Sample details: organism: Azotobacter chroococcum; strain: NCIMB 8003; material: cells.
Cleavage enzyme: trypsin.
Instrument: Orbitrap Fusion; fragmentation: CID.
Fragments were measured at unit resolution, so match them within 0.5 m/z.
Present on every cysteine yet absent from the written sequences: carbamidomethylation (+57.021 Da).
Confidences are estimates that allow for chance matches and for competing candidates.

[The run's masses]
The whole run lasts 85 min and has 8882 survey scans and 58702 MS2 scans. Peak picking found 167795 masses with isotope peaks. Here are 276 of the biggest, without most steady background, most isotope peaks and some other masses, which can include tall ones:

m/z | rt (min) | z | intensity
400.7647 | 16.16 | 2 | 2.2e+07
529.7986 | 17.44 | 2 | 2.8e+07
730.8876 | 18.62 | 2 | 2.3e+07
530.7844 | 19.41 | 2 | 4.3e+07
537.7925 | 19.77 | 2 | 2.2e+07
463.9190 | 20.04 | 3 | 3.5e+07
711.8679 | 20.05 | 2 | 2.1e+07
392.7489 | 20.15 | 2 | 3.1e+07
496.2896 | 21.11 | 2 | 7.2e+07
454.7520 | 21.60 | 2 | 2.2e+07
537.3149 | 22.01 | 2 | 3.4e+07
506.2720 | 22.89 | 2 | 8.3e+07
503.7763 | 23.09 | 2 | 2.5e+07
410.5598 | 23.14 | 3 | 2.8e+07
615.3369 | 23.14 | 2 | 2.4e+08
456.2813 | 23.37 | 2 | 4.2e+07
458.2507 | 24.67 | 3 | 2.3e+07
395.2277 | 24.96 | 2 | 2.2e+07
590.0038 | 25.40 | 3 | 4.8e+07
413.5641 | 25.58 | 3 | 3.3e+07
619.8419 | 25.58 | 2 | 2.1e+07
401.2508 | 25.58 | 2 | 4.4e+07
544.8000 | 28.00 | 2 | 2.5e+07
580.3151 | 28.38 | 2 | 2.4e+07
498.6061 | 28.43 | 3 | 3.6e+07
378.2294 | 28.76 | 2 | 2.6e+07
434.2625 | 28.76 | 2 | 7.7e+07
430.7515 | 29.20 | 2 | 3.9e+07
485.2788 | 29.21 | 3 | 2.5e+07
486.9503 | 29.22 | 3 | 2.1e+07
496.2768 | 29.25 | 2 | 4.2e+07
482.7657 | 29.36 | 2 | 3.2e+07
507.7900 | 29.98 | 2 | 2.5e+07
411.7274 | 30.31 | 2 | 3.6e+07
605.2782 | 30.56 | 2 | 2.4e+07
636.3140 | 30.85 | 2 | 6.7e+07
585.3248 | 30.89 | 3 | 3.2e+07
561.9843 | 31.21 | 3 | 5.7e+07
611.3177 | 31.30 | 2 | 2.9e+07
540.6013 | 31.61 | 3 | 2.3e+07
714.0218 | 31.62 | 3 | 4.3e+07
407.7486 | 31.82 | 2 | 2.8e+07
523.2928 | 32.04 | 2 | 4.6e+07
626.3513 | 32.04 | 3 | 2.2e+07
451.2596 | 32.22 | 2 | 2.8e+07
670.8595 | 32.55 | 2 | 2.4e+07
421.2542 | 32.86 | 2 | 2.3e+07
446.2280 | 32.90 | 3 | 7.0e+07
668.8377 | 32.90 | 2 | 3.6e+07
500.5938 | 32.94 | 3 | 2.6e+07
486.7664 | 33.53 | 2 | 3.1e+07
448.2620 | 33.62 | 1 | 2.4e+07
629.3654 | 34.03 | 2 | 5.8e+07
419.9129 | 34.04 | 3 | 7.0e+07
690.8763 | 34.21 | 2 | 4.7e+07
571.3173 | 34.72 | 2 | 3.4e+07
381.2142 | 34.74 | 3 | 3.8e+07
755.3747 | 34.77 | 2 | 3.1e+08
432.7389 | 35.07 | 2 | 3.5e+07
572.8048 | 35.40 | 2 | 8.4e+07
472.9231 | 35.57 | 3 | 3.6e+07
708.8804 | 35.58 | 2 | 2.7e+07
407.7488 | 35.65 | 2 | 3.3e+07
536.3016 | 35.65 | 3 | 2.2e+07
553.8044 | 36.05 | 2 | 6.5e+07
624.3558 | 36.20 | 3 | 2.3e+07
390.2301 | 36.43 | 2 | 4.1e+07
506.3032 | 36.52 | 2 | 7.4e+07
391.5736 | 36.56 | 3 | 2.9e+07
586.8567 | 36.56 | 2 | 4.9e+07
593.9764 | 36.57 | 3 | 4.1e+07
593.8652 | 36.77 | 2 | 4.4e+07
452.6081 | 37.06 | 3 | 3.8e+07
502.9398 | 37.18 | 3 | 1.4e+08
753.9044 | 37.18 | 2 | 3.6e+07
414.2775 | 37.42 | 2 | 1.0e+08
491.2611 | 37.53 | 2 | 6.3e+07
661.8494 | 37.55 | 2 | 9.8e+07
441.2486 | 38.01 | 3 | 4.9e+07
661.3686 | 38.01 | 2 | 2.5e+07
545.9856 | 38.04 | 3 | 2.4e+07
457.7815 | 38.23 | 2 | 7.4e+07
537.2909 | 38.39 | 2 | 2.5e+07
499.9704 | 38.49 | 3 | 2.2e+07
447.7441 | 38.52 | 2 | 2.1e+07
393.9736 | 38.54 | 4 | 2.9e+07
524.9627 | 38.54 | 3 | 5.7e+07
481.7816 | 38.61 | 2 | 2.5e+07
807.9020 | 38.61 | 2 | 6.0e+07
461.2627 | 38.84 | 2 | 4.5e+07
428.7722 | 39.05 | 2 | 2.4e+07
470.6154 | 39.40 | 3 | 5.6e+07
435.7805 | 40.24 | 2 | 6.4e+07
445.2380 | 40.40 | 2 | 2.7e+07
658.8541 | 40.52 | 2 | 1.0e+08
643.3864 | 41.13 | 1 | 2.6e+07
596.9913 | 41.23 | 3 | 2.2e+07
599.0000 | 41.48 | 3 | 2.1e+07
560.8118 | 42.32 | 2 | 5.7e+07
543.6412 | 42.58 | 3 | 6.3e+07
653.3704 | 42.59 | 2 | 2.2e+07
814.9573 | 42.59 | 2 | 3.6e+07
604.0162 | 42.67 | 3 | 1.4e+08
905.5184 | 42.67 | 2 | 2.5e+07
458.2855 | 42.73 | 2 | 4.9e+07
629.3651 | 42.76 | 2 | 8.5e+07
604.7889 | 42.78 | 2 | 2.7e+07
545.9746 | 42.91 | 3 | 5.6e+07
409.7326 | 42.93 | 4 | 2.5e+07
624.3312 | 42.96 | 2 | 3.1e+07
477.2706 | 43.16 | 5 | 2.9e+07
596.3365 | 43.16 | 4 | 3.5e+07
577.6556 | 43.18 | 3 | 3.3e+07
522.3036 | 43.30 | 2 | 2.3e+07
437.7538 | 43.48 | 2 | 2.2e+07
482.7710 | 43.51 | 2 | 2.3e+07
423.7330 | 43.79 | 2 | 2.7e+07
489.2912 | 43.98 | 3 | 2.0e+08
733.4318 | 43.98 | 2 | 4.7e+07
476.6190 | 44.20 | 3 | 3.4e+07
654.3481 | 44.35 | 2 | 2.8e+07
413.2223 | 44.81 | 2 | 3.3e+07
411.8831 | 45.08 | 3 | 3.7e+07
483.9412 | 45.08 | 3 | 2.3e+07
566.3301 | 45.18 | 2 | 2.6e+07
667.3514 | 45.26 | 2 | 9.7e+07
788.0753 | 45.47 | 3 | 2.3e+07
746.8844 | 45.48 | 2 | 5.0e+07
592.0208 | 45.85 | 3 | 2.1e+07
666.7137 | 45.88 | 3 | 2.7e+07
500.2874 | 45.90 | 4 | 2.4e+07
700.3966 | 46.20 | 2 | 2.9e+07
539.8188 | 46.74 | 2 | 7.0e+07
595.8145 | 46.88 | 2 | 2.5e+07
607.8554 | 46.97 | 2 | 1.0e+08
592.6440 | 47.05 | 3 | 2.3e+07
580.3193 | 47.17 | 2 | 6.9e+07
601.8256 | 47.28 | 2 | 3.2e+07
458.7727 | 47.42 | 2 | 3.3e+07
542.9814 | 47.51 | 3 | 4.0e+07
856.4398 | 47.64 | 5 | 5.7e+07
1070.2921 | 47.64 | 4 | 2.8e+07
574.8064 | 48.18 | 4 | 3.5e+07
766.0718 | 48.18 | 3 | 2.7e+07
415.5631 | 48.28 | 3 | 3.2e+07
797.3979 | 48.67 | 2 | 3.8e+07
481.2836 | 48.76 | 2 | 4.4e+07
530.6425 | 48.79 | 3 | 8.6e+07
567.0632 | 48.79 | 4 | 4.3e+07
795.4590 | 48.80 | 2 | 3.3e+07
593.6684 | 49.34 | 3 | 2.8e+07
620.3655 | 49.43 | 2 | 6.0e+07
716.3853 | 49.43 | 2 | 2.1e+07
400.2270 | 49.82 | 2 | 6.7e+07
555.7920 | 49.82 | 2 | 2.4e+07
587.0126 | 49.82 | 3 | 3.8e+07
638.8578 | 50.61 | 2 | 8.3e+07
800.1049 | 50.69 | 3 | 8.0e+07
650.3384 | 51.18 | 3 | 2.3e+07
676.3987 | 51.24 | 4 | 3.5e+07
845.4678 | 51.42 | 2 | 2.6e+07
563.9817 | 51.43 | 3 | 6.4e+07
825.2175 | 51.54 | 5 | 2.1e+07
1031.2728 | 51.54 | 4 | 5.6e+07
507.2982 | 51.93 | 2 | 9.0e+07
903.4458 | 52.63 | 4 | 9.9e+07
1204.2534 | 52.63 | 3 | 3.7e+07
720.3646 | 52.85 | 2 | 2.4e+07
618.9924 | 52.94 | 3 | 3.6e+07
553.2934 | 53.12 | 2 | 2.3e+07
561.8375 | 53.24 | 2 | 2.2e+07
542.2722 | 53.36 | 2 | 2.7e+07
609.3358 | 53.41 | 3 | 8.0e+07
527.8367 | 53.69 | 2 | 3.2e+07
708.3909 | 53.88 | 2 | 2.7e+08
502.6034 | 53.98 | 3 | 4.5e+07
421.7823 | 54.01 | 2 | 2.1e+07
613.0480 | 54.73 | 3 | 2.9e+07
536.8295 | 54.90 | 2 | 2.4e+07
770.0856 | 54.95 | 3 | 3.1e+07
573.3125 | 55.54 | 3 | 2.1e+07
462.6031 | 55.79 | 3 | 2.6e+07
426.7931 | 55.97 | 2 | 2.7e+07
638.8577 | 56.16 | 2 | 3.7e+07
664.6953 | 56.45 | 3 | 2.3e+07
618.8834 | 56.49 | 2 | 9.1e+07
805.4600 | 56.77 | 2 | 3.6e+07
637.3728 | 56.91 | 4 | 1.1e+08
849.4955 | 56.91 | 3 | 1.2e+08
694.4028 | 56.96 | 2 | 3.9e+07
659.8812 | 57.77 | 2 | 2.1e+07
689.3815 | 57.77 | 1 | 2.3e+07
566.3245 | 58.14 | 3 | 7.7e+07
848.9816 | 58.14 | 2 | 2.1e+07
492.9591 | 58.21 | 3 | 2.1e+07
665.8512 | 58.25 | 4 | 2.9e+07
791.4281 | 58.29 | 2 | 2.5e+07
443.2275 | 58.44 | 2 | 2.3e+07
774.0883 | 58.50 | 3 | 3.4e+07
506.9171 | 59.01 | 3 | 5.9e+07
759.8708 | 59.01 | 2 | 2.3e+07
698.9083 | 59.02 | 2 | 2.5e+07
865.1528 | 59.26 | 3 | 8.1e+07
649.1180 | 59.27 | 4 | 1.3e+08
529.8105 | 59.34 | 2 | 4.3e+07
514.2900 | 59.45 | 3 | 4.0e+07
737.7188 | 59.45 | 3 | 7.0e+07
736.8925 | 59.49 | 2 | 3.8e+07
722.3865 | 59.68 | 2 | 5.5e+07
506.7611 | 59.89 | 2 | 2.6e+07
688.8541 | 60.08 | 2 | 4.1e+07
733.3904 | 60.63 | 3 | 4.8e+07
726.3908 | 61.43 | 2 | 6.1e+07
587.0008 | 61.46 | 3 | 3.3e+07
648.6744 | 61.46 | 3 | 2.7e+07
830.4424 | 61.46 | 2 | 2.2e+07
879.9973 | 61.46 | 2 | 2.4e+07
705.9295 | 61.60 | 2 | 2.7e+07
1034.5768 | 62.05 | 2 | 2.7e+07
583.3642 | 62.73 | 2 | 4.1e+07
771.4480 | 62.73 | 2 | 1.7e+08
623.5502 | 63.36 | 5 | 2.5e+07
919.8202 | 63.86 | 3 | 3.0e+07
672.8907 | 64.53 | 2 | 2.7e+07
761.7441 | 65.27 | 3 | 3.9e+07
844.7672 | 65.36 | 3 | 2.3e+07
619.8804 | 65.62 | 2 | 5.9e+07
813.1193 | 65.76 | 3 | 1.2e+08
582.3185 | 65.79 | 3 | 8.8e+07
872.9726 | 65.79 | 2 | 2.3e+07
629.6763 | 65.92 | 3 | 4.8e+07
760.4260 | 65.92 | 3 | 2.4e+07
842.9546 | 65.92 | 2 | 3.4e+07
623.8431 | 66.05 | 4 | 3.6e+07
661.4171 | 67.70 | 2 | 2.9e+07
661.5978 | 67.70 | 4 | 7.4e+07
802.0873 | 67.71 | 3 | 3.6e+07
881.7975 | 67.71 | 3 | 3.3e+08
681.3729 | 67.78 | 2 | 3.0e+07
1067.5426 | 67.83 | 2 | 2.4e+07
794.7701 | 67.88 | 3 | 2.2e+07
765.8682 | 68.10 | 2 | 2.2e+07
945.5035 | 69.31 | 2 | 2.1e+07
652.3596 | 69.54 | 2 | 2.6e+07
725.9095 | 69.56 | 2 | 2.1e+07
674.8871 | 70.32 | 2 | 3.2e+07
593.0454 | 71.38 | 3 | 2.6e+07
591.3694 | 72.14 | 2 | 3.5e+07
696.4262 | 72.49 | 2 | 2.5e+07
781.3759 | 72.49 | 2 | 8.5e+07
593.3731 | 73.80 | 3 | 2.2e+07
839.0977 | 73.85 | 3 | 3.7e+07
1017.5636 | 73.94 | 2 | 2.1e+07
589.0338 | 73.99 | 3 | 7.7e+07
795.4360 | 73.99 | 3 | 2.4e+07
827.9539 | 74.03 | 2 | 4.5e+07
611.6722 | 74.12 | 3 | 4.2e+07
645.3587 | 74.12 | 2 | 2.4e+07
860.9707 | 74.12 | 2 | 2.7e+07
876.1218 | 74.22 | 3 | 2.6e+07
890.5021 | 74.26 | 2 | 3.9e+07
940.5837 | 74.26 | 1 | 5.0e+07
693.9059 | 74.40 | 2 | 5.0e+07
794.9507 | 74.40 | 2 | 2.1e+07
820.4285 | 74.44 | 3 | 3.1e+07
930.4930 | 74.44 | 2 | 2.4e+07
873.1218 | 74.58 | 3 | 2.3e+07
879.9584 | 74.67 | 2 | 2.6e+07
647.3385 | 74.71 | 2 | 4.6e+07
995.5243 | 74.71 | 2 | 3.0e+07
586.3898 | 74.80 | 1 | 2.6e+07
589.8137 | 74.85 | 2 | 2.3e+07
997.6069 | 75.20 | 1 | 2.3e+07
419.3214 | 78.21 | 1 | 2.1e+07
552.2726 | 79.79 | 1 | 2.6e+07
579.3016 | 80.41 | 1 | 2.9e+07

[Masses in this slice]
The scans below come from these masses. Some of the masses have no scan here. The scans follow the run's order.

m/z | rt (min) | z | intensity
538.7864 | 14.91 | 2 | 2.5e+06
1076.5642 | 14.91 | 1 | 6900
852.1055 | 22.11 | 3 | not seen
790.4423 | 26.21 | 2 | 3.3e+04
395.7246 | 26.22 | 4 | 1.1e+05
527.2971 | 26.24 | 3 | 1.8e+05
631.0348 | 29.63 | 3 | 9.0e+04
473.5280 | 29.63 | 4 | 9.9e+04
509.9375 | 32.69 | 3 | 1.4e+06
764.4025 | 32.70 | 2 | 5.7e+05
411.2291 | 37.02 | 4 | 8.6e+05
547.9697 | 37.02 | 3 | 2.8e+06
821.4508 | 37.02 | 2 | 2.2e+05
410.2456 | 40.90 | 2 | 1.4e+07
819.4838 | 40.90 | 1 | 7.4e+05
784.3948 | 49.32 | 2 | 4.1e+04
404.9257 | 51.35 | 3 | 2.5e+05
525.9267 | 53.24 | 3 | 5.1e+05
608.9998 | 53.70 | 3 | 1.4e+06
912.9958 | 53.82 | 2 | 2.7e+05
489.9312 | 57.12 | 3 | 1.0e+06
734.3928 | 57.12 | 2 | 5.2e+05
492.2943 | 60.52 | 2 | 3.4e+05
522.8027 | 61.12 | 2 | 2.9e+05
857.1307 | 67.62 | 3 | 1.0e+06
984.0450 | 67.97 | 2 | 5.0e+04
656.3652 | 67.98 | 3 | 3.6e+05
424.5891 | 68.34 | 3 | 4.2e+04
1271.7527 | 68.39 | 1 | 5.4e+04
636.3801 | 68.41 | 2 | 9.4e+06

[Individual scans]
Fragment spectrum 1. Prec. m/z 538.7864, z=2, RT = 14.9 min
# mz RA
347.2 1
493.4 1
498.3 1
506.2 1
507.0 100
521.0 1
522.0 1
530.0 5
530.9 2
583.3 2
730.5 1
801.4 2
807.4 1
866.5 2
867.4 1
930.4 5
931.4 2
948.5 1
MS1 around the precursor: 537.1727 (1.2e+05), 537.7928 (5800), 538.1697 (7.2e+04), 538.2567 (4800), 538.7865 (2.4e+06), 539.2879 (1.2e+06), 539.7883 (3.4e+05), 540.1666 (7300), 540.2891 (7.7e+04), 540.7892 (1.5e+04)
Fragment assignments: y3 +AEK = 347.2, b5 = 583.3, b7 +M(ox)A = 801.4, b8 +E = 930.4, precursor-H2O(2+) = 530.0, b8 13C = 931.4
Best candidate: IRNAQM(ox)AEK (90%)

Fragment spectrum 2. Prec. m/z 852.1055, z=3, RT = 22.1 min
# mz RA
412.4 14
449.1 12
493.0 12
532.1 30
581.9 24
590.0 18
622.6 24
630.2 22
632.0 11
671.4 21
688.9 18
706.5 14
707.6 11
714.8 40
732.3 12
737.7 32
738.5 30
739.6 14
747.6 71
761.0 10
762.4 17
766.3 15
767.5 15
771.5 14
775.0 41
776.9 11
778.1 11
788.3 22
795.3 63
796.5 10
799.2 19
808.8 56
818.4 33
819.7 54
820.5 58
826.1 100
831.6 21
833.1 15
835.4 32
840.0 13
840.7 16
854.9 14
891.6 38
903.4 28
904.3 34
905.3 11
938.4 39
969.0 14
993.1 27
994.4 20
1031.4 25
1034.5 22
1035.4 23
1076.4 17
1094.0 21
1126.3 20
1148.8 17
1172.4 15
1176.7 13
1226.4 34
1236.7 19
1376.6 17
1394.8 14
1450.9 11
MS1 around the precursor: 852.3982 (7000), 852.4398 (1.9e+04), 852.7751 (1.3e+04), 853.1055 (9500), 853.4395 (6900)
Fragment assignments: -
Best candidate: unknown

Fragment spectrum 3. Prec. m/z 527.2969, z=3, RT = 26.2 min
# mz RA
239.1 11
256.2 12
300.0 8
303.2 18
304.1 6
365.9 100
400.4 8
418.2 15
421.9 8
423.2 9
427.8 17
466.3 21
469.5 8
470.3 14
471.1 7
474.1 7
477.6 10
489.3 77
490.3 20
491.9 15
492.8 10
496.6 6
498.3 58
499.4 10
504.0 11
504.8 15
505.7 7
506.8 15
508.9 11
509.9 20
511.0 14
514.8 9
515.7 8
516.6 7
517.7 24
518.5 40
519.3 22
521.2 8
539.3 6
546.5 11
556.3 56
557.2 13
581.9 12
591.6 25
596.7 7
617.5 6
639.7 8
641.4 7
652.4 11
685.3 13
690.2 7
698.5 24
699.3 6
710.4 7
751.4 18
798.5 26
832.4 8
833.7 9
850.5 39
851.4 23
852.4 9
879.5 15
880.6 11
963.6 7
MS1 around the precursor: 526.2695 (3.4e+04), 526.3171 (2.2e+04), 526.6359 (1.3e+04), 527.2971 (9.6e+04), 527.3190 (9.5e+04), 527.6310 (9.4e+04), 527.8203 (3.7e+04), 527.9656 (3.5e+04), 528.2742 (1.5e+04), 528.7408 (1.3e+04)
Fragment assignments: y3 +GAR = 303.2, y4 +N(deam) = 418.2, y5 +A = 489.3, y6 +K = 617.5, y7(2+) +L = 365.9, y8(2+) +D = 423.2, y11(2+) +HAK = 591.6, y12(3+) +V = 427.8, y13(2+) +D = 698.5, b3 +ALD = 300.0, b8 = 850.5, b9 +L = 963.6, b10(2+) +K = 546.5, b11(2+) +A = 581.9, b12(2+) +N(deam) = 639.7, y5 13C = 490.3, b8 13C = 851.4
Best candidate: ALDVHAKDLKAN(deam)GAR (98%)

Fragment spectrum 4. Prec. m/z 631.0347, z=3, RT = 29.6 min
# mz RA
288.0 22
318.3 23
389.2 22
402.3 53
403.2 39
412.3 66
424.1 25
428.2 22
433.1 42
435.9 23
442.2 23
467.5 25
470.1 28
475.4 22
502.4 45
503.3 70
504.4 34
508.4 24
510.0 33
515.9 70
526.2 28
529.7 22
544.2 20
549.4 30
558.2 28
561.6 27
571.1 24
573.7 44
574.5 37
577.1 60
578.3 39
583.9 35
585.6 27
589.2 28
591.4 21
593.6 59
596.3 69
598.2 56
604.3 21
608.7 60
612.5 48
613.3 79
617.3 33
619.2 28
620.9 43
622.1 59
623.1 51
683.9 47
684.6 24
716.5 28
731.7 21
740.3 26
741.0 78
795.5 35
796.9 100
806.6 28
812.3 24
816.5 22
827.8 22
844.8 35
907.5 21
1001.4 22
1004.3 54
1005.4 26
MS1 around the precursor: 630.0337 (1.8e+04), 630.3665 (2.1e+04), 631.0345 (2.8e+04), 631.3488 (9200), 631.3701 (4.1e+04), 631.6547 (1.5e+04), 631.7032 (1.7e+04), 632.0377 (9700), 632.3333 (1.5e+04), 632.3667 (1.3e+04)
Fragment assignments: y4 = 503.3, y7 +SSE = 806.6, y8 +T = 907.5, y9 +P = 1004.3, y12(2+) +AYK = 683.9, y13(2+) +L = 740.3, y14(2+) +L = 796.9, y16(3+) +GK = 593.6, b4 = 412.3, b6 +LA = 596.3, b5-NH3 = 508.4, y9 13C = 1005.4
Best candidate: LGKLLAYKPTSSEAEKR (99%)

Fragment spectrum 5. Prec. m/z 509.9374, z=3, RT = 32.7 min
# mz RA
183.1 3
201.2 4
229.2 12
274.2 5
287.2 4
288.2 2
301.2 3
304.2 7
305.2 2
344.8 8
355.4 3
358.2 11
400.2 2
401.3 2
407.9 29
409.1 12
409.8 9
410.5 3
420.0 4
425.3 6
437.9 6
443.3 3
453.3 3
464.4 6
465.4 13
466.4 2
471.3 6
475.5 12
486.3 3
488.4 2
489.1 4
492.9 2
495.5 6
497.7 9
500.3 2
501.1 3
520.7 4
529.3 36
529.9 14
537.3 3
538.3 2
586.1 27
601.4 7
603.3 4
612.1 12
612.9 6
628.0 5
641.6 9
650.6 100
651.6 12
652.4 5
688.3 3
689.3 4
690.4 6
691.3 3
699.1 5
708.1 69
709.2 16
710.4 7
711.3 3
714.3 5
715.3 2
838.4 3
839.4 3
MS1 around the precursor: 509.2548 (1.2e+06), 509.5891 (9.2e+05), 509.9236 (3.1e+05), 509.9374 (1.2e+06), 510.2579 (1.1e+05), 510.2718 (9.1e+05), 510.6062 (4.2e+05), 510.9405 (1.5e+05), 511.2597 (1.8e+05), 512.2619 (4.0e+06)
Fragment assignments: y2 +VR = 274.2, y5 +PTE = 601.4, y7(2+) +GR = 407.9, y8(2+) +D = 465.4, y9(2+) +Q = 529.3, y10(2+) +I = 586.1, y11(2+) +E = 650.6, y12(2+) +D = 708.1, b2 +ID = 229.2, b3 +E = 358.2, b4 +I = 471.3, b6 +QD = 714.3, y4-H2O = 486.3, y11-H2O(2+) = 641.6, a2 = 201.2, b6 13C = 715.3
Best candidate: IDEIQDGRPTEVR (99%)

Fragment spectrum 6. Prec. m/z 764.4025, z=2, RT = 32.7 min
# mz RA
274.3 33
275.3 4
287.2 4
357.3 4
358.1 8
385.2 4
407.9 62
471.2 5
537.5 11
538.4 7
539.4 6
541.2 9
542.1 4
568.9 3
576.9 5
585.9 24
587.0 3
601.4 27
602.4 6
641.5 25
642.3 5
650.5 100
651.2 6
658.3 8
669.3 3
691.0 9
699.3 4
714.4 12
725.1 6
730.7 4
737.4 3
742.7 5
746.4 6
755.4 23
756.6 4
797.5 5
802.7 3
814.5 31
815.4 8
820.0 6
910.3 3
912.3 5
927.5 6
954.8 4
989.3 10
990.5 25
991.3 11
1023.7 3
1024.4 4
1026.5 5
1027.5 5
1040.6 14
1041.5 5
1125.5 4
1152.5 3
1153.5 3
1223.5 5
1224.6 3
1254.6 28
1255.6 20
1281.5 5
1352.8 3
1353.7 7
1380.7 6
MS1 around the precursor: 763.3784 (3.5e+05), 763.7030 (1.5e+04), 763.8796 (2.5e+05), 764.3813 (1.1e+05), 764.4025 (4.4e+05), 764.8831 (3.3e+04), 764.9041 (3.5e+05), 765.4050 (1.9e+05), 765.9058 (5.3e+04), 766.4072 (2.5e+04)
The same neutral mass as scan 5, in a different charge state and at about the same time. Shared peaks include scan 5's b3, b4, b6, y2, y5, y7(2+), y10(2+) and y11(2+).
Fragment assignments: y2 +VR = 274.3, y5 +PTE = 601.4, y7 +GR = 814.5, y7(2+) = 407.9, y10(2+) +IQD = 585.9, y11(2+) +E = 650.5, b3 +IDE = 358.1, b4 +I = 471.2, b6 +QD = 714.4, b8 +GR = 927.5, b9 +P = 1024.4, b10 +T = 1125.5, b11 +E = 1254.6, b12 +V = 1353.7, y3-H2O = 385.2, y7-NH3 = 797.5, y9-NH3 = 1040.6, y11-H2O(2+) = 641.5, precursor-H2O(2+) = 755.4, y5 13C = 602.4, y7 13C = 815.4, y9-NH3 13C = 1041.5, b11 13C = 1255.6
Best candidate: IDEIQDGRPTEVR (99%)

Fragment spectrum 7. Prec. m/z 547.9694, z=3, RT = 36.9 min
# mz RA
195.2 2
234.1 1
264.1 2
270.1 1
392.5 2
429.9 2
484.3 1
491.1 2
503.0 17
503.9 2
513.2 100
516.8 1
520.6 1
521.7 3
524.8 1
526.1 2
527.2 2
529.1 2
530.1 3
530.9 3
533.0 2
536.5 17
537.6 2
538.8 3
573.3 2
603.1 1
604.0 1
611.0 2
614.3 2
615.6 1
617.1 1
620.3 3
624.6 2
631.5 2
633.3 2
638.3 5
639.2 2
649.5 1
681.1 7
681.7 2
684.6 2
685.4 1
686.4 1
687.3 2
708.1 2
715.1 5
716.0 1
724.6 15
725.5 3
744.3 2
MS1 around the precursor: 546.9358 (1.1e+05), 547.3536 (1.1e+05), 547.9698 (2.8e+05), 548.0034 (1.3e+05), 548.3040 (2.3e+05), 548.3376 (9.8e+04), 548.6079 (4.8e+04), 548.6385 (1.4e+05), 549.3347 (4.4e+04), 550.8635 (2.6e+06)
Fragment assignments: y5 = 631.5, y8(2+) +PYL = 503.0, y11(2+) +LQD = 681.1, y12(2+) +S = 724.6, b6 = 638.3, b3-H2O = 264.1, b6-H2O = 620.3, b6 13C = 639.2
Best candidate: GHSLQDPYLNTLRK (99%)

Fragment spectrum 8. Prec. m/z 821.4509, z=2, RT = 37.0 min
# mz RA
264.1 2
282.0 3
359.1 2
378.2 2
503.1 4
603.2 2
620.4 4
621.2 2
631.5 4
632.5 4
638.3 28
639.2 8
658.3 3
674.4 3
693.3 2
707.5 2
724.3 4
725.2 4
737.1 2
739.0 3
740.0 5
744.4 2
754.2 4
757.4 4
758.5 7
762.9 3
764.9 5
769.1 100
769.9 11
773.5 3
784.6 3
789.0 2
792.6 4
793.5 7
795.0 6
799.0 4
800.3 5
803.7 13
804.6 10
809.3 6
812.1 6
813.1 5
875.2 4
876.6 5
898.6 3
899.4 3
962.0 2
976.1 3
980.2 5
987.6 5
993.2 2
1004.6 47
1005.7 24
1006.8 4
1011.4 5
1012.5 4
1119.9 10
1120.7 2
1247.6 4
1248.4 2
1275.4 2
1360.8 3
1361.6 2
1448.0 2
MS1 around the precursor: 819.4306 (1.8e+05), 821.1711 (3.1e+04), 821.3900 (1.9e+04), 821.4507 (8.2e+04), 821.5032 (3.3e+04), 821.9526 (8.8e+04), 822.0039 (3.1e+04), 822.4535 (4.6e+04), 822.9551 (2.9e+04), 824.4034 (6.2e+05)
Fragment assignments: y5 = 631.5, y6 +L = 744.4, y8 +PY = 1004.6, y9 +D = 1119.9, y10 +Q = 1247.6, y11 +L = 1360.8, y12 +S = 1448.0, b3 +GHS = 282.0, b6 +LQD = 638.3, b8 +PY = 898.6, b9 +L = 1011.4, y8-NH3 = 987.6, b3-H2O = 264.1, b6-H2O = 620.4, b6 13C = 639.2, y8 13C = 1005.7, b9 13C = 1012.5, y10 13C = 1248.4, y11 13C = 1361.6
Best candidate: GHSLQDPYLNTLRK (99%)

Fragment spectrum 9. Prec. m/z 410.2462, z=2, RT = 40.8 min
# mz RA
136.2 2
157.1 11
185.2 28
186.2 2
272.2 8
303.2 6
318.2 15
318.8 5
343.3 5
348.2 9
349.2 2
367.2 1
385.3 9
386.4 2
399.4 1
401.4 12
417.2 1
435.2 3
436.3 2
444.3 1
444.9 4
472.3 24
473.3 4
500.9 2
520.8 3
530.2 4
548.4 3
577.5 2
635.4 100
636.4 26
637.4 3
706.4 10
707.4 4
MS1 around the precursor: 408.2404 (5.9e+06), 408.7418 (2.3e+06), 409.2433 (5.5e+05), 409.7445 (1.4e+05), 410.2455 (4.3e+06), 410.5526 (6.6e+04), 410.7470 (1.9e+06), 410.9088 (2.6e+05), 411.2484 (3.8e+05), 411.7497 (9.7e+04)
Fragment assignments: y2 +PR = 272.2, y3 +I = 385.3, y4 +S = 472.3, y5 +Y = 635.4, y5(2+) = 318.2, y6 +A = 706.4, b2 +IA = 185.2, b3 +Y = 348.2, b4 +S = 435.2, b5 +I = 548.4, b4-H2O = 417.2, b5-H2O = 530.2, a2 or y1-H2O = 157.1, precursor-H2O(2+) = 401.4, y3 13C = 386.4, y4 13C = 473.3, y5 13C = 636.4, y6 13C = 707.4
Best candidate: IAYSIPR (99%)

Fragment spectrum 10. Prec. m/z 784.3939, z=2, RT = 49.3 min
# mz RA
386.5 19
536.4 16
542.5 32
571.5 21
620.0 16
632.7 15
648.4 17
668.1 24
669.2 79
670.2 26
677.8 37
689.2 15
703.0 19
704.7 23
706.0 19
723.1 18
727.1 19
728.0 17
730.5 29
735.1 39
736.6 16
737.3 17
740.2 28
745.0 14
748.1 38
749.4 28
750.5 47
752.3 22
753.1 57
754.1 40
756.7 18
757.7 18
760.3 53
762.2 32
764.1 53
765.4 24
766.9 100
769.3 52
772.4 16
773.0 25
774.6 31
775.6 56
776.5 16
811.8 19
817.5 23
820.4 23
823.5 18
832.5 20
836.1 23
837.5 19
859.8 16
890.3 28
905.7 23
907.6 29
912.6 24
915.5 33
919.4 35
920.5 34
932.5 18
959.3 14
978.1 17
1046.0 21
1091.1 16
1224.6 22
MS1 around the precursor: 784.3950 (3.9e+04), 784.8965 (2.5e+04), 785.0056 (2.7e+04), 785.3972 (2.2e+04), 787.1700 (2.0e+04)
Fragment assignments: y4 = 536.4, y7 +GQV = 820.4, y8 +S = 907.6, y11 +TDT = 1224.6, y12(2+) +E = 677.8, b7 = 748.1, b9-H2O = 915.5, precursor-H2O(2+) = 775.6
Best candidate: TLETDTSGQVFVDR (90%)

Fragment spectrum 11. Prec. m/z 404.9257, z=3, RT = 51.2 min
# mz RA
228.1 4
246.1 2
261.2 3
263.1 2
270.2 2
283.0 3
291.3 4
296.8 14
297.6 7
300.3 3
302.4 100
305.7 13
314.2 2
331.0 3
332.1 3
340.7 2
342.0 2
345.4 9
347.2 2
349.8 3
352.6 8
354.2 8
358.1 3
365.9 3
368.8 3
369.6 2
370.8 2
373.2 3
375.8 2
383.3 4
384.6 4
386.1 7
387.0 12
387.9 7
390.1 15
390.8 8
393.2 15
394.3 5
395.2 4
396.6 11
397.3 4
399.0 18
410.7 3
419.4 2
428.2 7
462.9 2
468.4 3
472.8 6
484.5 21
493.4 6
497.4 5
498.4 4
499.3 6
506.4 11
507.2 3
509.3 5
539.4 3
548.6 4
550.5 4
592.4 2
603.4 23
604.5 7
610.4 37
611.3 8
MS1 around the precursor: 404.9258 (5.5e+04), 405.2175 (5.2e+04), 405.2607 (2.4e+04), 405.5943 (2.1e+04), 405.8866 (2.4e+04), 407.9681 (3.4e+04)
Fragment assignments: y3 +FAR = 393.2, y4 +L = 506.4, y5 +P = 603.4, y5(2+) = 302.4, b5 = 509.3, b6 +T = 610.4, b6(2+) = 305.7, b6-H2O(2+) = 296.8, b7-H2O(2+) = 345.4, b9(2+) or y9-H2O(2+) = 484.5, precursor-H2O(3+) = 399.0, y3 13C = 394.3, y4 13C = 507.2, y5 13C = 604.5, b6 13C = 611.3
Best candidate: VKLPATPLFAR (99%)

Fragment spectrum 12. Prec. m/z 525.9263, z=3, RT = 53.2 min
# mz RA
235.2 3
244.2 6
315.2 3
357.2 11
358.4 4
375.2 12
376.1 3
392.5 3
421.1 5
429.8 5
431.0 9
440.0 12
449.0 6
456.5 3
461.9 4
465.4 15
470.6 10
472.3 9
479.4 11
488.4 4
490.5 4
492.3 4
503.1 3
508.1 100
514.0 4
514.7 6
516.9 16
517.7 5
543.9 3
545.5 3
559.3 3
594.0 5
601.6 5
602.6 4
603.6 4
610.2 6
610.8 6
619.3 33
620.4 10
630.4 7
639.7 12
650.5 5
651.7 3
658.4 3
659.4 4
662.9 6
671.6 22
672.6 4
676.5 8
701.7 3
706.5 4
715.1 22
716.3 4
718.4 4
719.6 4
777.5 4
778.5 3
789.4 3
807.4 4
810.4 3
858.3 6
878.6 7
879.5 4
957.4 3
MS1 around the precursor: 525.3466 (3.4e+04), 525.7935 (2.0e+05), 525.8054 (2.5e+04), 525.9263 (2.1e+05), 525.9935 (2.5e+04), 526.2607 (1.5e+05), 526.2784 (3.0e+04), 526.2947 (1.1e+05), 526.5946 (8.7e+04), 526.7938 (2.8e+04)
Fragment assignments: y3 +PLK = 357.2, y4 +D = 472.3, y5 +F = 619.3, y6 +V = 718.4, y12(2+) = 671.6, y13(2+) +S = 715.1, b2 +FS = 235.2, b4 +DA = 421.1, b8 = 858.3, b9 +V = 957.4, b9(2+) = 479.4, b9-H2O(2+) or b9-NH3(2+) = 470.6, y3 13C = 358.4, y5 13C = 620.4
Best candidate: FSDAHDANVFDPLK (99%)

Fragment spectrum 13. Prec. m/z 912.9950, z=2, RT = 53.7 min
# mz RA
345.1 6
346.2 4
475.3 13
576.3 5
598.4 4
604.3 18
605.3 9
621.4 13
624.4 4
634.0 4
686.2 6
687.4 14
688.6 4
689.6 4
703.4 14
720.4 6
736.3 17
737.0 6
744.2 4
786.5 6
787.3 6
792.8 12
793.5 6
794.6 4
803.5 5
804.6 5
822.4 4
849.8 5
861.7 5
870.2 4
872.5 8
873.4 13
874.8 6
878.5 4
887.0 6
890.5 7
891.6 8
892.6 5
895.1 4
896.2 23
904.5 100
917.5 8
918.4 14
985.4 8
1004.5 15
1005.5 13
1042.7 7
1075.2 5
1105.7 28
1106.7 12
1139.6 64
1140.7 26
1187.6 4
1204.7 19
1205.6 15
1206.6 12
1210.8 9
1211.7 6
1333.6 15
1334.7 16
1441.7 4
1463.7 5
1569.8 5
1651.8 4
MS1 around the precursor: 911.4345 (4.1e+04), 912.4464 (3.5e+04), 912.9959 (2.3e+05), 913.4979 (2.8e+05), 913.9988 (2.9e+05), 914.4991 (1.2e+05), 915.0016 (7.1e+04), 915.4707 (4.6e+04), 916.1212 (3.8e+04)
Fragment assignments: y3 +GLR = 345.1, y8 = 917.5, y9 +S = 1004.5, y10 +T = 1105.7, y12 +EV = 1333.6, y13(2+) +H = 736.3, y14(2+) +L = 792.8, b6 = 720.4, b4-NH3 = 475.3, b6-NH3 = 703.4, b7-NH3 = 804.6, b8-H2O = 890.5, b8-NH3 = 891.6, b12-NH3 = 1334.7, b13-NH3 = 1463.7, a7 = 793.5, b5-NH3 or y5-NH3 = 604.3, y5 or b5 = 621.4, y11 or b11 = 1204.7, b8-NH3 13C = 892.6, y10 13C = 1106.7
Best candidate: QILHEVTSPQAFEGLR (99%)

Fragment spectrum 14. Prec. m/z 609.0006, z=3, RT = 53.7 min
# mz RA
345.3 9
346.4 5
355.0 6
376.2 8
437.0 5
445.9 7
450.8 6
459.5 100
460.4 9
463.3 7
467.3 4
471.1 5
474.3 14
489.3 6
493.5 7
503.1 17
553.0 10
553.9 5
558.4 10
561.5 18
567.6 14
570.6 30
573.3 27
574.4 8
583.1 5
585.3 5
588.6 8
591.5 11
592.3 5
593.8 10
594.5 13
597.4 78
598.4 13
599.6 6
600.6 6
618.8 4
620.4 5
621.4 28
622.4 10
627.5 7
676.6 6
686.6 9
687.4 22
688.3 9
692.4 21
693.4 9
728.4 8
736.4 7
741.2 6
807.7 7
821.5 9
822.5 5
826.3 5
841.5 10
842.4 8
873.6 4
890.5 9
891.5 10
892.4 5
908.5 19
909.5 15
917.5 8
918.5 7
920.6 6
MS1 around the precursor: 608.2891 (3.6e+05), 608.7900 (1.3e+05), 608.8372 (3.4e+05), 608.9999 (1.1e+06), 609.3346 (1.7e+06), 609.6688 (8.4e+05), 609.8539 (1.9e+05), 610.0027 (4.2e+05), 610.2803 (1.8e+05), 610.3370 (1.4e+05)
Fragment assignments: y3 +GLR = 345.3, y4 +E = 474.3, y6 +AF = 692.4, y8 +PQ = 917.5, y8(2+) = 459.5, b7 = 821.5, b8 +S = 908.5, b10(2+) +PQ = 567.6, b10-H2O(2+) = 558.4, y9(2+) or b9(2+) = 503.1, y5 or b5 = 621.4, y6 13C = 693.4, b7 13C = 822.5
Best candidate: QILHEVTSPQAFEGLR (99%)

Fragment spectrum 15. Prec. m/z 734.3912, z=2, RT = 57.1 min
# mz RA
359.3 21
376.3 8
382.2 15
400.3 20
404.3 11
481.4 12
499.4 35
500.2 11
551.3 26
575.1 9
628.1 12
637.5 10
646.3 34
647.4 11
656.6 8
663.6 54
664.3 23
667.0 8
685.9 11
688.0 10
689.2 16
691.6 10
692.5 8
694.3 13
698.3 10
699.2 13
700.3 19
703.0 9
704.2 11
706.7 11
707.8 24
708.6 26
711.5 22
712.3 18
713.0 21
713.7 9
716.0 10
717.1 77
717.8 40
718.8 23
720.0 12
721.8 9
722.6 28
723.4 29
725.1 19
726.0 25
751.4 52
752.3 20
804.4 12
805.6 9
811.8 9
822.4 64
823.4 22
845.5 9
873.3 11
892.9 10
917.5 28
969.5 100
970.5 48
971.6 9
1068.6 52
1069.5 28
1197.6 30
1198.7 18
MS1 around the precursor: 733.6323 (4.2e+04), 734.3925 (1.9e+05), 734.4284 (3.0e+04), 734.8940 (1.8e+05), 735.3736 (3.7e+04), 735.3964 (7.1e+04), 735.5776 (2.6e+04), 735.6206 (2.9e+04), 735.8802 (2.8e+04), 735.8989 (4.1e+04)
Fragment assignments: y3 +NDR = 404.3, y4 +F = 551.3, y5 +L = 664.3, y6 +S = 751.4, y6(2+) = 376.3, y7 +A = 822.4, y8 +F = 969.5, y9 +V = 1068.6, y10 +E = 1197.6, y11(2+) +K = 663.6, b4 = 400.3, b5 +V = 499.4, b6 +F = 646.3, b8 +AS = 804.4, b9 +L = 917.5, b4-H2O = 382.2, b5-H2O = 481.4, b5 13C = 500.2, y6 13C = 752.3, y7 13C = 823.4, y8 13C = 970.5, y9 13C = 1069.5, y10 13C = 1198.7
Best candidate: AAKEVFASLFNDR (99%)

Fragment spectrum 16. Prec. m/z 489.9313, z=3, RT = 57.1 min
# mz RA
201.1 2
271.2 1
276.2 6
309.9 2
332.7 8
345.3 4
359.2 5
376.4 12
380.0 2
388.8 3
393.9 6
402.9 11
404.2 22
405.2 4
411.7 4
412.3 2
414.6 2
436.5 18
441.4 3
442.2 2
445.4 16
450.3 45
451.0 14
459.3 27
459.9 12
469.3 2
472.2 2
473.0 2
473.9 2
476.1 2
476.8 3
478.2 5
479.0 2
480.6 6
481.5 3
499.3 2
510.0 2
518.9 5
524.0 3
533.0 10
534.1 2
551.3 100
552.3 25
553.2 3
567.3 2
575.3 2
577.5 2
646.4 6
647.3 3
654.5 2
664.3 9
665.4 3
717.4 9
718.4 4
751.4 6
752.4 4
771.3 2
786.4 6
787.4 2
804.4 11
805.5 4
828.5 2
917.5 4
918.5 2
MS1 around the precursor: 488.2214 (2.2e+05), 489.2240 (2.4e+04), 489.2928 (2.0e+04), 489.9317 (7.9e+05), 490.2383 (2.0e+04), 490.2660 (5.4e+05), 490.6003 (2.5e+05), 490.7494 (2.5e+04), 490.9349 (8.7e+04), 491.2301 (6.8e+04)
Same neutral mass as scan 15, in a different charge state and at about the same time. Shared peaks include that scan's b5, b8, b9, y3, y4, y5, y6 and y6(2+).
Fragment assignments: y3 +NDR = 404.2, y4 +F = 551.3, y5 +L = 664.3, y6 +S = 751.4, y6(2+) = 376.4, y7(2+) +A = 411.7, b5 = 499.3, b7 +FA = 717.4, b7(2+) = 359.2, b8 +S = 804.4, b9 +L = 917.5, b9(2+) = 459.3, b10(2+) +F = 533.0, b8-H2O = 786.4, b9-H2O(2+) = 450.3, b8(2+) or y7-H2O(2+) = 402.9, y3 13C = 405.2, y4 13C = 552.3, y5 13C = 665.4, b7 13C = 718.4, b8 13C = 805.5, b9 13C = 918.5
Best candidate: AAKEVFASLFNDR (99%)

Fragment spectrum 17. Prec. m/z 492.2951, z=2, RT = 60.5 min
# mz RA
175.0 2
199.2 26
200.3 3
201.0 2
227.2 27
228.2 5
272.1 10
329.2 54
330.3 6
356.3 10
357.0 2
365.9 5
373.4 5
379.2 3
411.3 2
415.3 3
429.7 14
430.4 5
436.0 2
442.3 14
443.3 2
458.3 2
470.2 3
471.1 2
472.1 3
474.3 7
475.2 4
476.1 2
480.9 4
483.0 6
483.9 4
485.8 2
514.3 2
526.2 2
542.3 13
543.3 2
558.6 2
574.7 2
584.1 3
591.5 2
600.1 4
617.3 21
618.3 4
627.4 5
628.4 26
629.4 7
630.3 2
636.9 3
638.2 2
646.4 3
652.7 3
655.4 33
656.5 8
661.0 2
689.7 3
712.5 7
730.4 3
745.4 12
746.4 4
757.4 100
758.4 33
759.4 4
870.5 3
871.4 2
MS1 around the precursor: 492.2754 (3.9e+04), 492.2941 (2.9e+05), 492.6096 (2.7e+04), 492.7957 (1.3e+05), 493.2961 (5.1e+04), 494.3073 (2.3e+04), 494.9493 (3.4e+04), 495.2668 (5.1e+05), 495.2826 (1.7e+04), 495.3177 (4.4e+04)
Fragment assignments: y2 +PR = 272.1, y3 +G = 329.2, y4 +L = 442.3, y5 +W = 628.4, y6 +E = 757.4, y6(2+) = 379.2, y7 +I = 870.5, b2 +LI = 227.2, b3 +E = 356.3, b4 +W = 542.3, b5 +L = 655.4, b6 +G = 712.5, a2 = 199.2, a4 = 514.3, a5 = 627.4, y4 13C = 443.3, b4 13C = 543.3, y5 13C = 629.4, b5 13C = 656.5, y6 13C = 758.4, y7 13C = 871.4
Best candidate: LIEWLGPR (99%)

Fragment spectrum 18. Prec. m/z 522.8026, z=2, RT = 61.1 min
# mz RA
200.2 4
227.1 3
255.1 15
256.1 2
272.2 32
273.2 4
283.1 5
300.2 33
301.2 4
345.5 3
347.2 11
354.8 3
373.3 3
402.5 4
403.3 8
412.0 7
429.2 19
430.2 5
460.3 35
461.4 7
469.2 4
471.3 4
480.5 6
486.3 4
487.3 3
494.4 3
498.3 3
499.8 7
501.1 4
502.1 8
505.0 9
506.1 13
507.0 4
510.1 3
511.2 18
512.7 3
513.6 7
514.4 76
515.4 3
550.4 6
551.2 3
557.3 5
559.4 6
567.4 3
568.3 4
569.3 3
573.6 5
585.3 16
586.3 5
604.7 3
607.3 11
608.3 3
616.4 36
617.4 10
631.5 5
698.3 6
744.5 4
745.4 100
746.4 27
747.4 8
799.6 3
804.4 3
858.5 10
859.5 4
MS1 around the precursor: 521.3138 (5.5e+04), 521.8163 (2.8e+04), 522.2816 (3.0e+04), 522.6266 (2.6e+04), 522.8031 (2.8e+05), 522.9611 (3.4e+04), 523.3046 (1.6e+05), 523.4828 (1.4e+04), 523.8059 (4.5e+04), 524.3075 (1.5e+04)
Fragment assignments: y3 +TAR = 347.2, y4 +L = 460.3, y5 +V = 559.4, y6 +G = 616.4, y7 +E = 745.4, y8 +L = 858.5, b2 +WL = 300.2, b3 +E = 429.2, b4 +G = 486.3, b5 +V = 585.3, b7 +LT = 799.6, b5-H2O = 567.4, a2 = 272.2, a5 = 557.3, b3 13C = 430.2, y4 13C = 461.4, b5 13C = 586.3, y6 13C = 617.4, y7 13C = 746.4, y8 13C = 859.5
Best candidate: WLEGVLTAR (99%)

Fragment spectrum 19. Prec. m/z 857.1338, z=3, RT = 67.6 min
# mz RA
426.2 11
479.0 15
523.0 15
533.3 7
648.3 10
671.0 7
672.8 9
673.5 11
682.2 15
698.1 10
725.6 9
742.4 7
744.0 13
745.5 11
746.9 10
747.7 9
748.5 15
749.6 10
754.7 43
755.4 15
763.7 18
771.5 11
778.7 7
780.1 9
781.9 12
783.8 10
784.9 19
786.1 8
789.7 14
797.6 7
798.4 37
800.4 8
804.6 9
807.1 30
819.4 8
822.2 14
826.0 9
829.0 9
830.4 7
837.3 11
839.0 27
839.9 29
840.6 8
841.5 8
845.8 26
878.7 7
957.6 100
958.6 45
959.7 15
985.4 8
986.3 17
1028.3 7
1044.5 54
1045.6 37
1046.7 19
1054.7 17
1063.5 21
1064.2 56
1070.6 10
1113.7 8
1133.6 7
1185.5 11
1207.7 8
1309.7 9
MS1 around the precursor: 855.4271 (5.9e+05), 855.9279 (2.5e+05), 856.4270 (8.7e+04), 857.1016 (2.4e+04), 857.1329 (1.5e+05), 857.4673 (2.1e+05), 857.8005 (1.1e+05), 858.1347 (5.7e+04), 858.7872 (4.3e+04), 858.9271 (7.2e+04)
Fragment assignments: y5 = 533.3, y6 +D = 648.3, y9 +PLV = 957.6, y10 +S = 1044.5, y10(2+) = 523.0, y11 +Y = 1207.7, y17(2+) = 985.4, y19(2+) +GV = 1063.5, y20(3+) +V = 742.4, y22(2+) +SG = 1185.5, b10 = 986.3, b11 +F = 1133.6, b13(2+) +QT = 682.2, b14(2+) +Y = 763.7, b15(2+) +S = 807.1, b5-H2O = 426.2, b14-H2O(2+) or b14-NH3(2+) = 754.7, b15-H2O(2+) or b15-NH3(2+) = 798.4, y9 13C = 958.6, y10 13C = 1045.6
Best candidate: ISSGVGVERTFQTYSPLVDSLSVK (45%); ISSGVGVERTFQTYSPLVDSISVK (45%)

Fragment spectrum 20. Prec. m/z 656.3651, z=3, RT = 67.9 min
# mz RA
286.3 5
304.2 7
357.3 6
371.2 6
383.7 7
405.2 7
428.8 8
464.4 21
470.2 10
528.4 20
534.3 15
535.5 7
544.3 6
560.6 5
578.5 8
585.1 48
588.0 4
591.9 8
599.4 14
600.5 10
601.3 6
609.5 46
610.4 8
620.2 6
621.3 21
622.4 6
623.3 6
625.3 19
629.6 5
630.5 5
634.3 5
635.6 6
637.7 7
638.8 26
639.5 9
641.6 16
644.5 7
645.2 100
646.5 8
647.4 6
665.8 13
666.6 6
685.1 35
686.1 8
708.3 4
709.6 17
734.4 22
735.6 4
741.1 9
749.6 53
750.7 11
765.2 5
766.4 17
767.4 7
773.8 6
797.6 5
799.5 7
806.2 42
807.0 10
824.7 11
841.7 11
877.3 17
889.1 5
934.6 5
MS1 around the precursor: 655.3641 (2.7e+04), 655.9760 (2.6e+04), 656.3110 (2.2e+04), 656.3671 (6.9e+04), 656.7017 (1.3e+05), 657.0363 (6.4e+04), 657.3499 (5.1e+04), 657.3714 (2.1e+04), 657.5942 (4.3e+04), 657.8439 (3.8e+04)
Fragment assignments: y8(2+) = 464.4, y9(2+) +Q = 528.4, y10(2+) +L = 585.1, y11(2+) +L = 641.6, y12(2+) +S = 685.1, y13(2+) +E = 749.6, y14(2+) +L = 806.2, y15(2+) +A = 841.7, y16(2+) +A = 877.3, y17(2+) +D = 934.6, b3 +VDA = 286.3, b4 +A = 357.3, b5 +L = 470.2, b6 +E = 599.4, b8 +SL = 799.5
Best candidate: VDAALESLLQAPRDELAR (99%)

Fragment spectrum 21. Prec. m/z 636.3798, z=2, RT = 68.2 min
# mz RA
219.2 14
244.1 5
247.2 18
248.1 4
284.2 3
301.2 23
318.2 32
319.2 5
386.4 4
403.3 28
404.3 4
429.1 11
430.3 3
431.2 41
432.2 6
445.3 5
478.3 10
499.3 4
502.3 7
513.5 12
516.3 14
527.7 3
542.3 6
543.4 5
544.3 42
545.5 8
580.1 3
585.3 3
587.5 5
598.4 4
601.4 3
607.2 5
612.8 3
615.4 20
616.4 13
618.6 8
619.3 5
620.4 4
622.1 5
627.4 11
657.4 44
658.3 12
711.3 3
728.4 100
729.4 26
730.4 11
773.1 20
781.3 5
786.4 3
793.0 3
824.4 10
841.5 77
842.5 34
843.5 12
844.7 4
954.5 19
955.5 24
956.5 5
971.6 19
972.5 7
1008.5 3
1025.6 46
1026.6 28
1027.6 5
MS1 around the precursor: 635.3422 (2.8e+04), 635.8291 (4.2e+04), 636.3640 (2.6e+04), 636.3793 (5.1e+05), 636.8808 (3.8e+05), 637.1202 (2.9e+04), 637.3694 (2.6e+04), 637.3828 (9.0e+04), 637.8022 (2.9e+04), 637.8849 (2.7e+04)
Fragment assignments: y2 +PK = 244.1, y3 +G = 301.2, y5 +LQ = 542.3, y6 +D = 657.4, y7 +A = 728.4, y8 +L = 841.5, y9 +I = 954.5, y10 +A = 1025.6, y10(2+) = 513.5, b2 +FV = 247.2, b3 +A = 318.2, b4 +I = 431.2, b5 +L = 544.3, b6 +A = 615.4, b8 +DL = 843.5, b9 +Q = 971.6, y3-NH3 = 284.2, y7-NH3 = 711.3, y8-NH3 = 824.4, a2 = 219.2, a4 = 403.3, a5 = 516.3, precursor-H2O(2+) = 627.4, b4 13C = 432.2, b5 13C = 545.5, y6 13C = 658.3, y7 13C = 729.4, y8 13C = 842.5, b8 13C = 844.7, b9 13C = 972.5, y10 13C = 1026.6
Best candidate: FVAILADLQGPK (99%)

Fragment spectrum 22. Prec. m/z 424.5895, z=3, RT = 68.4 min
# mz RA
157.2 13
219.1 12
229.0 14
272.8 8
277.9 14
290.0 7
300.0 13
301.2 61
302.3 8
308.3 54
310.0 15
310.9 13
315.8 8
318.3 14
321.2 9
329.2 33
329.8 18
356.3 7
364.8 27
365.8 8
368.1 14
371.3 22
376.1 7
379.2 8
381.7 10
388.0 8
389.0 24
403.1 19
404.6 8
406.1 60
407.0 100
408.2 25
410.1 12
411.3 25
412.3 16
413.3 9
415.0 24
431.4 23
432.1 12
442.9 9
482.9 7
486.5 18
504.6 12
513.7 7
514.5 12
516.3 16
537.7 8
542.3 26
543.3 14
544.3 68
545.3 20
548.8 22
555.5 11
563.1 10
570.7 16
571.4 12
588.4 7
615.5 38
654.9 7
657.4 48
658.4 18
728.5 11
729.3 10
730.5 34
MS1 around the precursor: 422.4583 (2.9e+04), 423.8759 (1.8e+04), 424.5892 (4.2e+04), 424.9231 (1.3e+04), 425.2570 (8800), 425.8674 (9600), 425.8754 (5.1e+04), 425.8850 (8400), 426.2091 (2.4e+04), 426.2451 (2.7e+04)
Same neutral mass as scan 21, in a different charge state and at about the same time. Recurring here: scan 21's b4, b5, b6, y3, y5, y6, y7 and y10(2+).
Fragment assignments: y3 +GPK = 301.2, y5 +LQ = 542.3, y6 +D = 657.4, y6(2+) = 329.2, y7 +A = 728.5, y7(2+) = 364.8, y10(2+) +AIL = 513.7, b3 +FVA = 318.3, b4 +I = 431.4, b5 +L = 544.3, b6 +A = 615.5, b6(2+) = 308.3, b7 +D = 730.5, b9(2+) +LQ = 486.5, y4-H2O = 411.3, a2 = 219.1, b5 13C = 545.3, y6 13C = 658.4
Best candidate: FVAILADLQGPK (99%)

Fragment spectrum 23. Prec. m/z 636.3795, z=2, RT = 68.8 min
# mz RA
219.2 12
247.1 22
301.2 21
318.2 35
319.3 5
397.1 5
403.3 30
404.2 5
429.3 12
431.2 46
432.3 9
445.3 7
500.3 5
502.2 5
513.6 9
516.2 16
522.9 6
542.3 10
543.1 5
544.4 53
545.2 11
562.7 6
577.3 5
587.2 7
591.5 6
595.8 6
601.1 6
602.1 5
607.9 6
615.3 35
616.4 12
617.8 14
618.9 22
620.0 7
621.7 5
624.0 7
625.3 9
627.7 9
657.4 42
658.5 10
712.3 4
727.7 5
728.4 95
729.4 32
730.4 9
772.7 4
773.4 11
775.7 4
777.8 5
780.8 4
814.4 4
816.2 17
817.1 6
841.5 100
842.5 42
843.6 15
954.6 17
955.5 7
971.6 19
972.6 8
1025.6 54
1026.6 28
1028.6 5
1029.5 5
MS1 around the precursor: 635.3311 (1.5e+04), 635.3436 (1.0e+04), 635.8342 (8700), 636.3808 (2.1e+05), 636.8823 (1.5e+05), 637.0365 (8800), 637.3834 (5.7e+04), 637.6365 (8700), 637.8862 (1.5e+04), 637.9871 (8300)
Same precursor as scan 21. The peaks in common include that scan's y3, y5, y6, y7, y8, y9, y10 and y10(2+).
Fragment assignments: y3 +GPK = 301.2, y4 +Q = 429.3, y5 +L = 542.3, y6 +D = 657.4, y7 +A = 728.4, y8 +L = 841.5, y9 +I = 954.6, y10 +A = 1025.6, y10(2+) = 513.6, b2 +FV = 247.1, b3 +A = 318.2, b4 +I = 431.2, b5 +L = 544.4, b6 +A = 615.3, b8 +DL = 843.6, b9 +Q = 971.6, b10 +G = 1028.6, b7-H2O = 712.3, a2 = 219.2, a4 = 403.3, b4 13C = 432.3, b5 13C = 545.2, b6 13C = 616.4, y6 13C = 658.5, y7 13C = 729.4, y8 13C = 842.5, y9 13C = 955.5, b9 13C = 972.6, y10 13C = 1026.6
Best candidate: FVAILADLQGPK (99%)

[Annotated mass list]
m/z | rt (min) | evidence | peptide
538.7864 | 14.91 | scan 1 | IRNAQM(ox)AEK
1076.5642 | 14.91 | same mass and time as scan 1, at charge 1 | IRNAQM(ox)AEK
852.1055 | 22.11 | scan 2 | unknown
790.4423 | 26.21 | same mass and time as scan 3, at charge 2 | ALDVHAKDLKAN(deam)GAR
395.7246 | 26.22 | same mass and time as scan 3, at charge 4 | ALDVHAKDLKAN(deam)GAR
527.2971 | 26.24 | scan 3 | ALDVHAKDLKAN(deam)GAR
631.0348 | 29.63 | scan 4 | LGKLLAYKPTSSEAEKR
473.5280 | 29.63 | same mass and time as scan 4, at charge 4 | LGKLLAYKPTSSEAEKR
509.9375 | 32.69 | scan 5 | IDEIQDGRPTEVR
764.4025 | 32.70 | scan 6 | IDEIQDGRPTEVR
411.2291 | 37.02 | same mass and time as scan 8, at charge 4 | GHSLQDPYLNTLRK
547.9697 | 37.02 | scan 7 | GHSLQDPYLNTLRK
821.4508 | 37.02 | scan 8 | GHSLQDPYLNTLRK
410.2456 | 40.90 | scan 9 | IAYSIPR
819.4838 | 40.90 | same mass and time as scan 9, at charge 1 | IAYSIPR
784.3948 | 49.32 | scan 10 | TLETDTSGQVFVDR
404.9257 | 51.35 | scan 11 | VKLPATPLFAR
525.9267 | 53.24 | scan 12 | FSDAHDANVFDPLK
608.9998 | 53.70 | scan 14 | QILHEVTSPQAFEGLR
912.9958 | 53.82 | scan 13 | QILHEVTSPQAFEGLR
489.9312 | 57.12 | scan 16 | AAKEVFASLFNDR
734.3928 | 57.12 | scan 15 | AAKEVFASLFNDR
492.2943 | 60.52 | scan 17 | LIEWLGPR
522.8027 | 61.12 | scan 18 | WLEGVLTAR
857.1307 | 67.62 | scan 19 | ISSGVGVERTFQTYSPLVDSLSVK (I or L uncertain)
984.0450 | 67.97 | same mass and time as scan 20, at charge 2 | VDAALESLLQAPRDELAR
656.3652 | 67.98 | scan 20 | VDAALESLLQAPRDELAR
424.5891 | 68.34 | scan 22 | FVAILADLQGPK
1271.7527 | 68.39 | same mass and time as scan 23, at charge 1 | FVAILADLQGPK
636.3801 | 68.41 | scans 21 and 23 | FVAILADLQGPK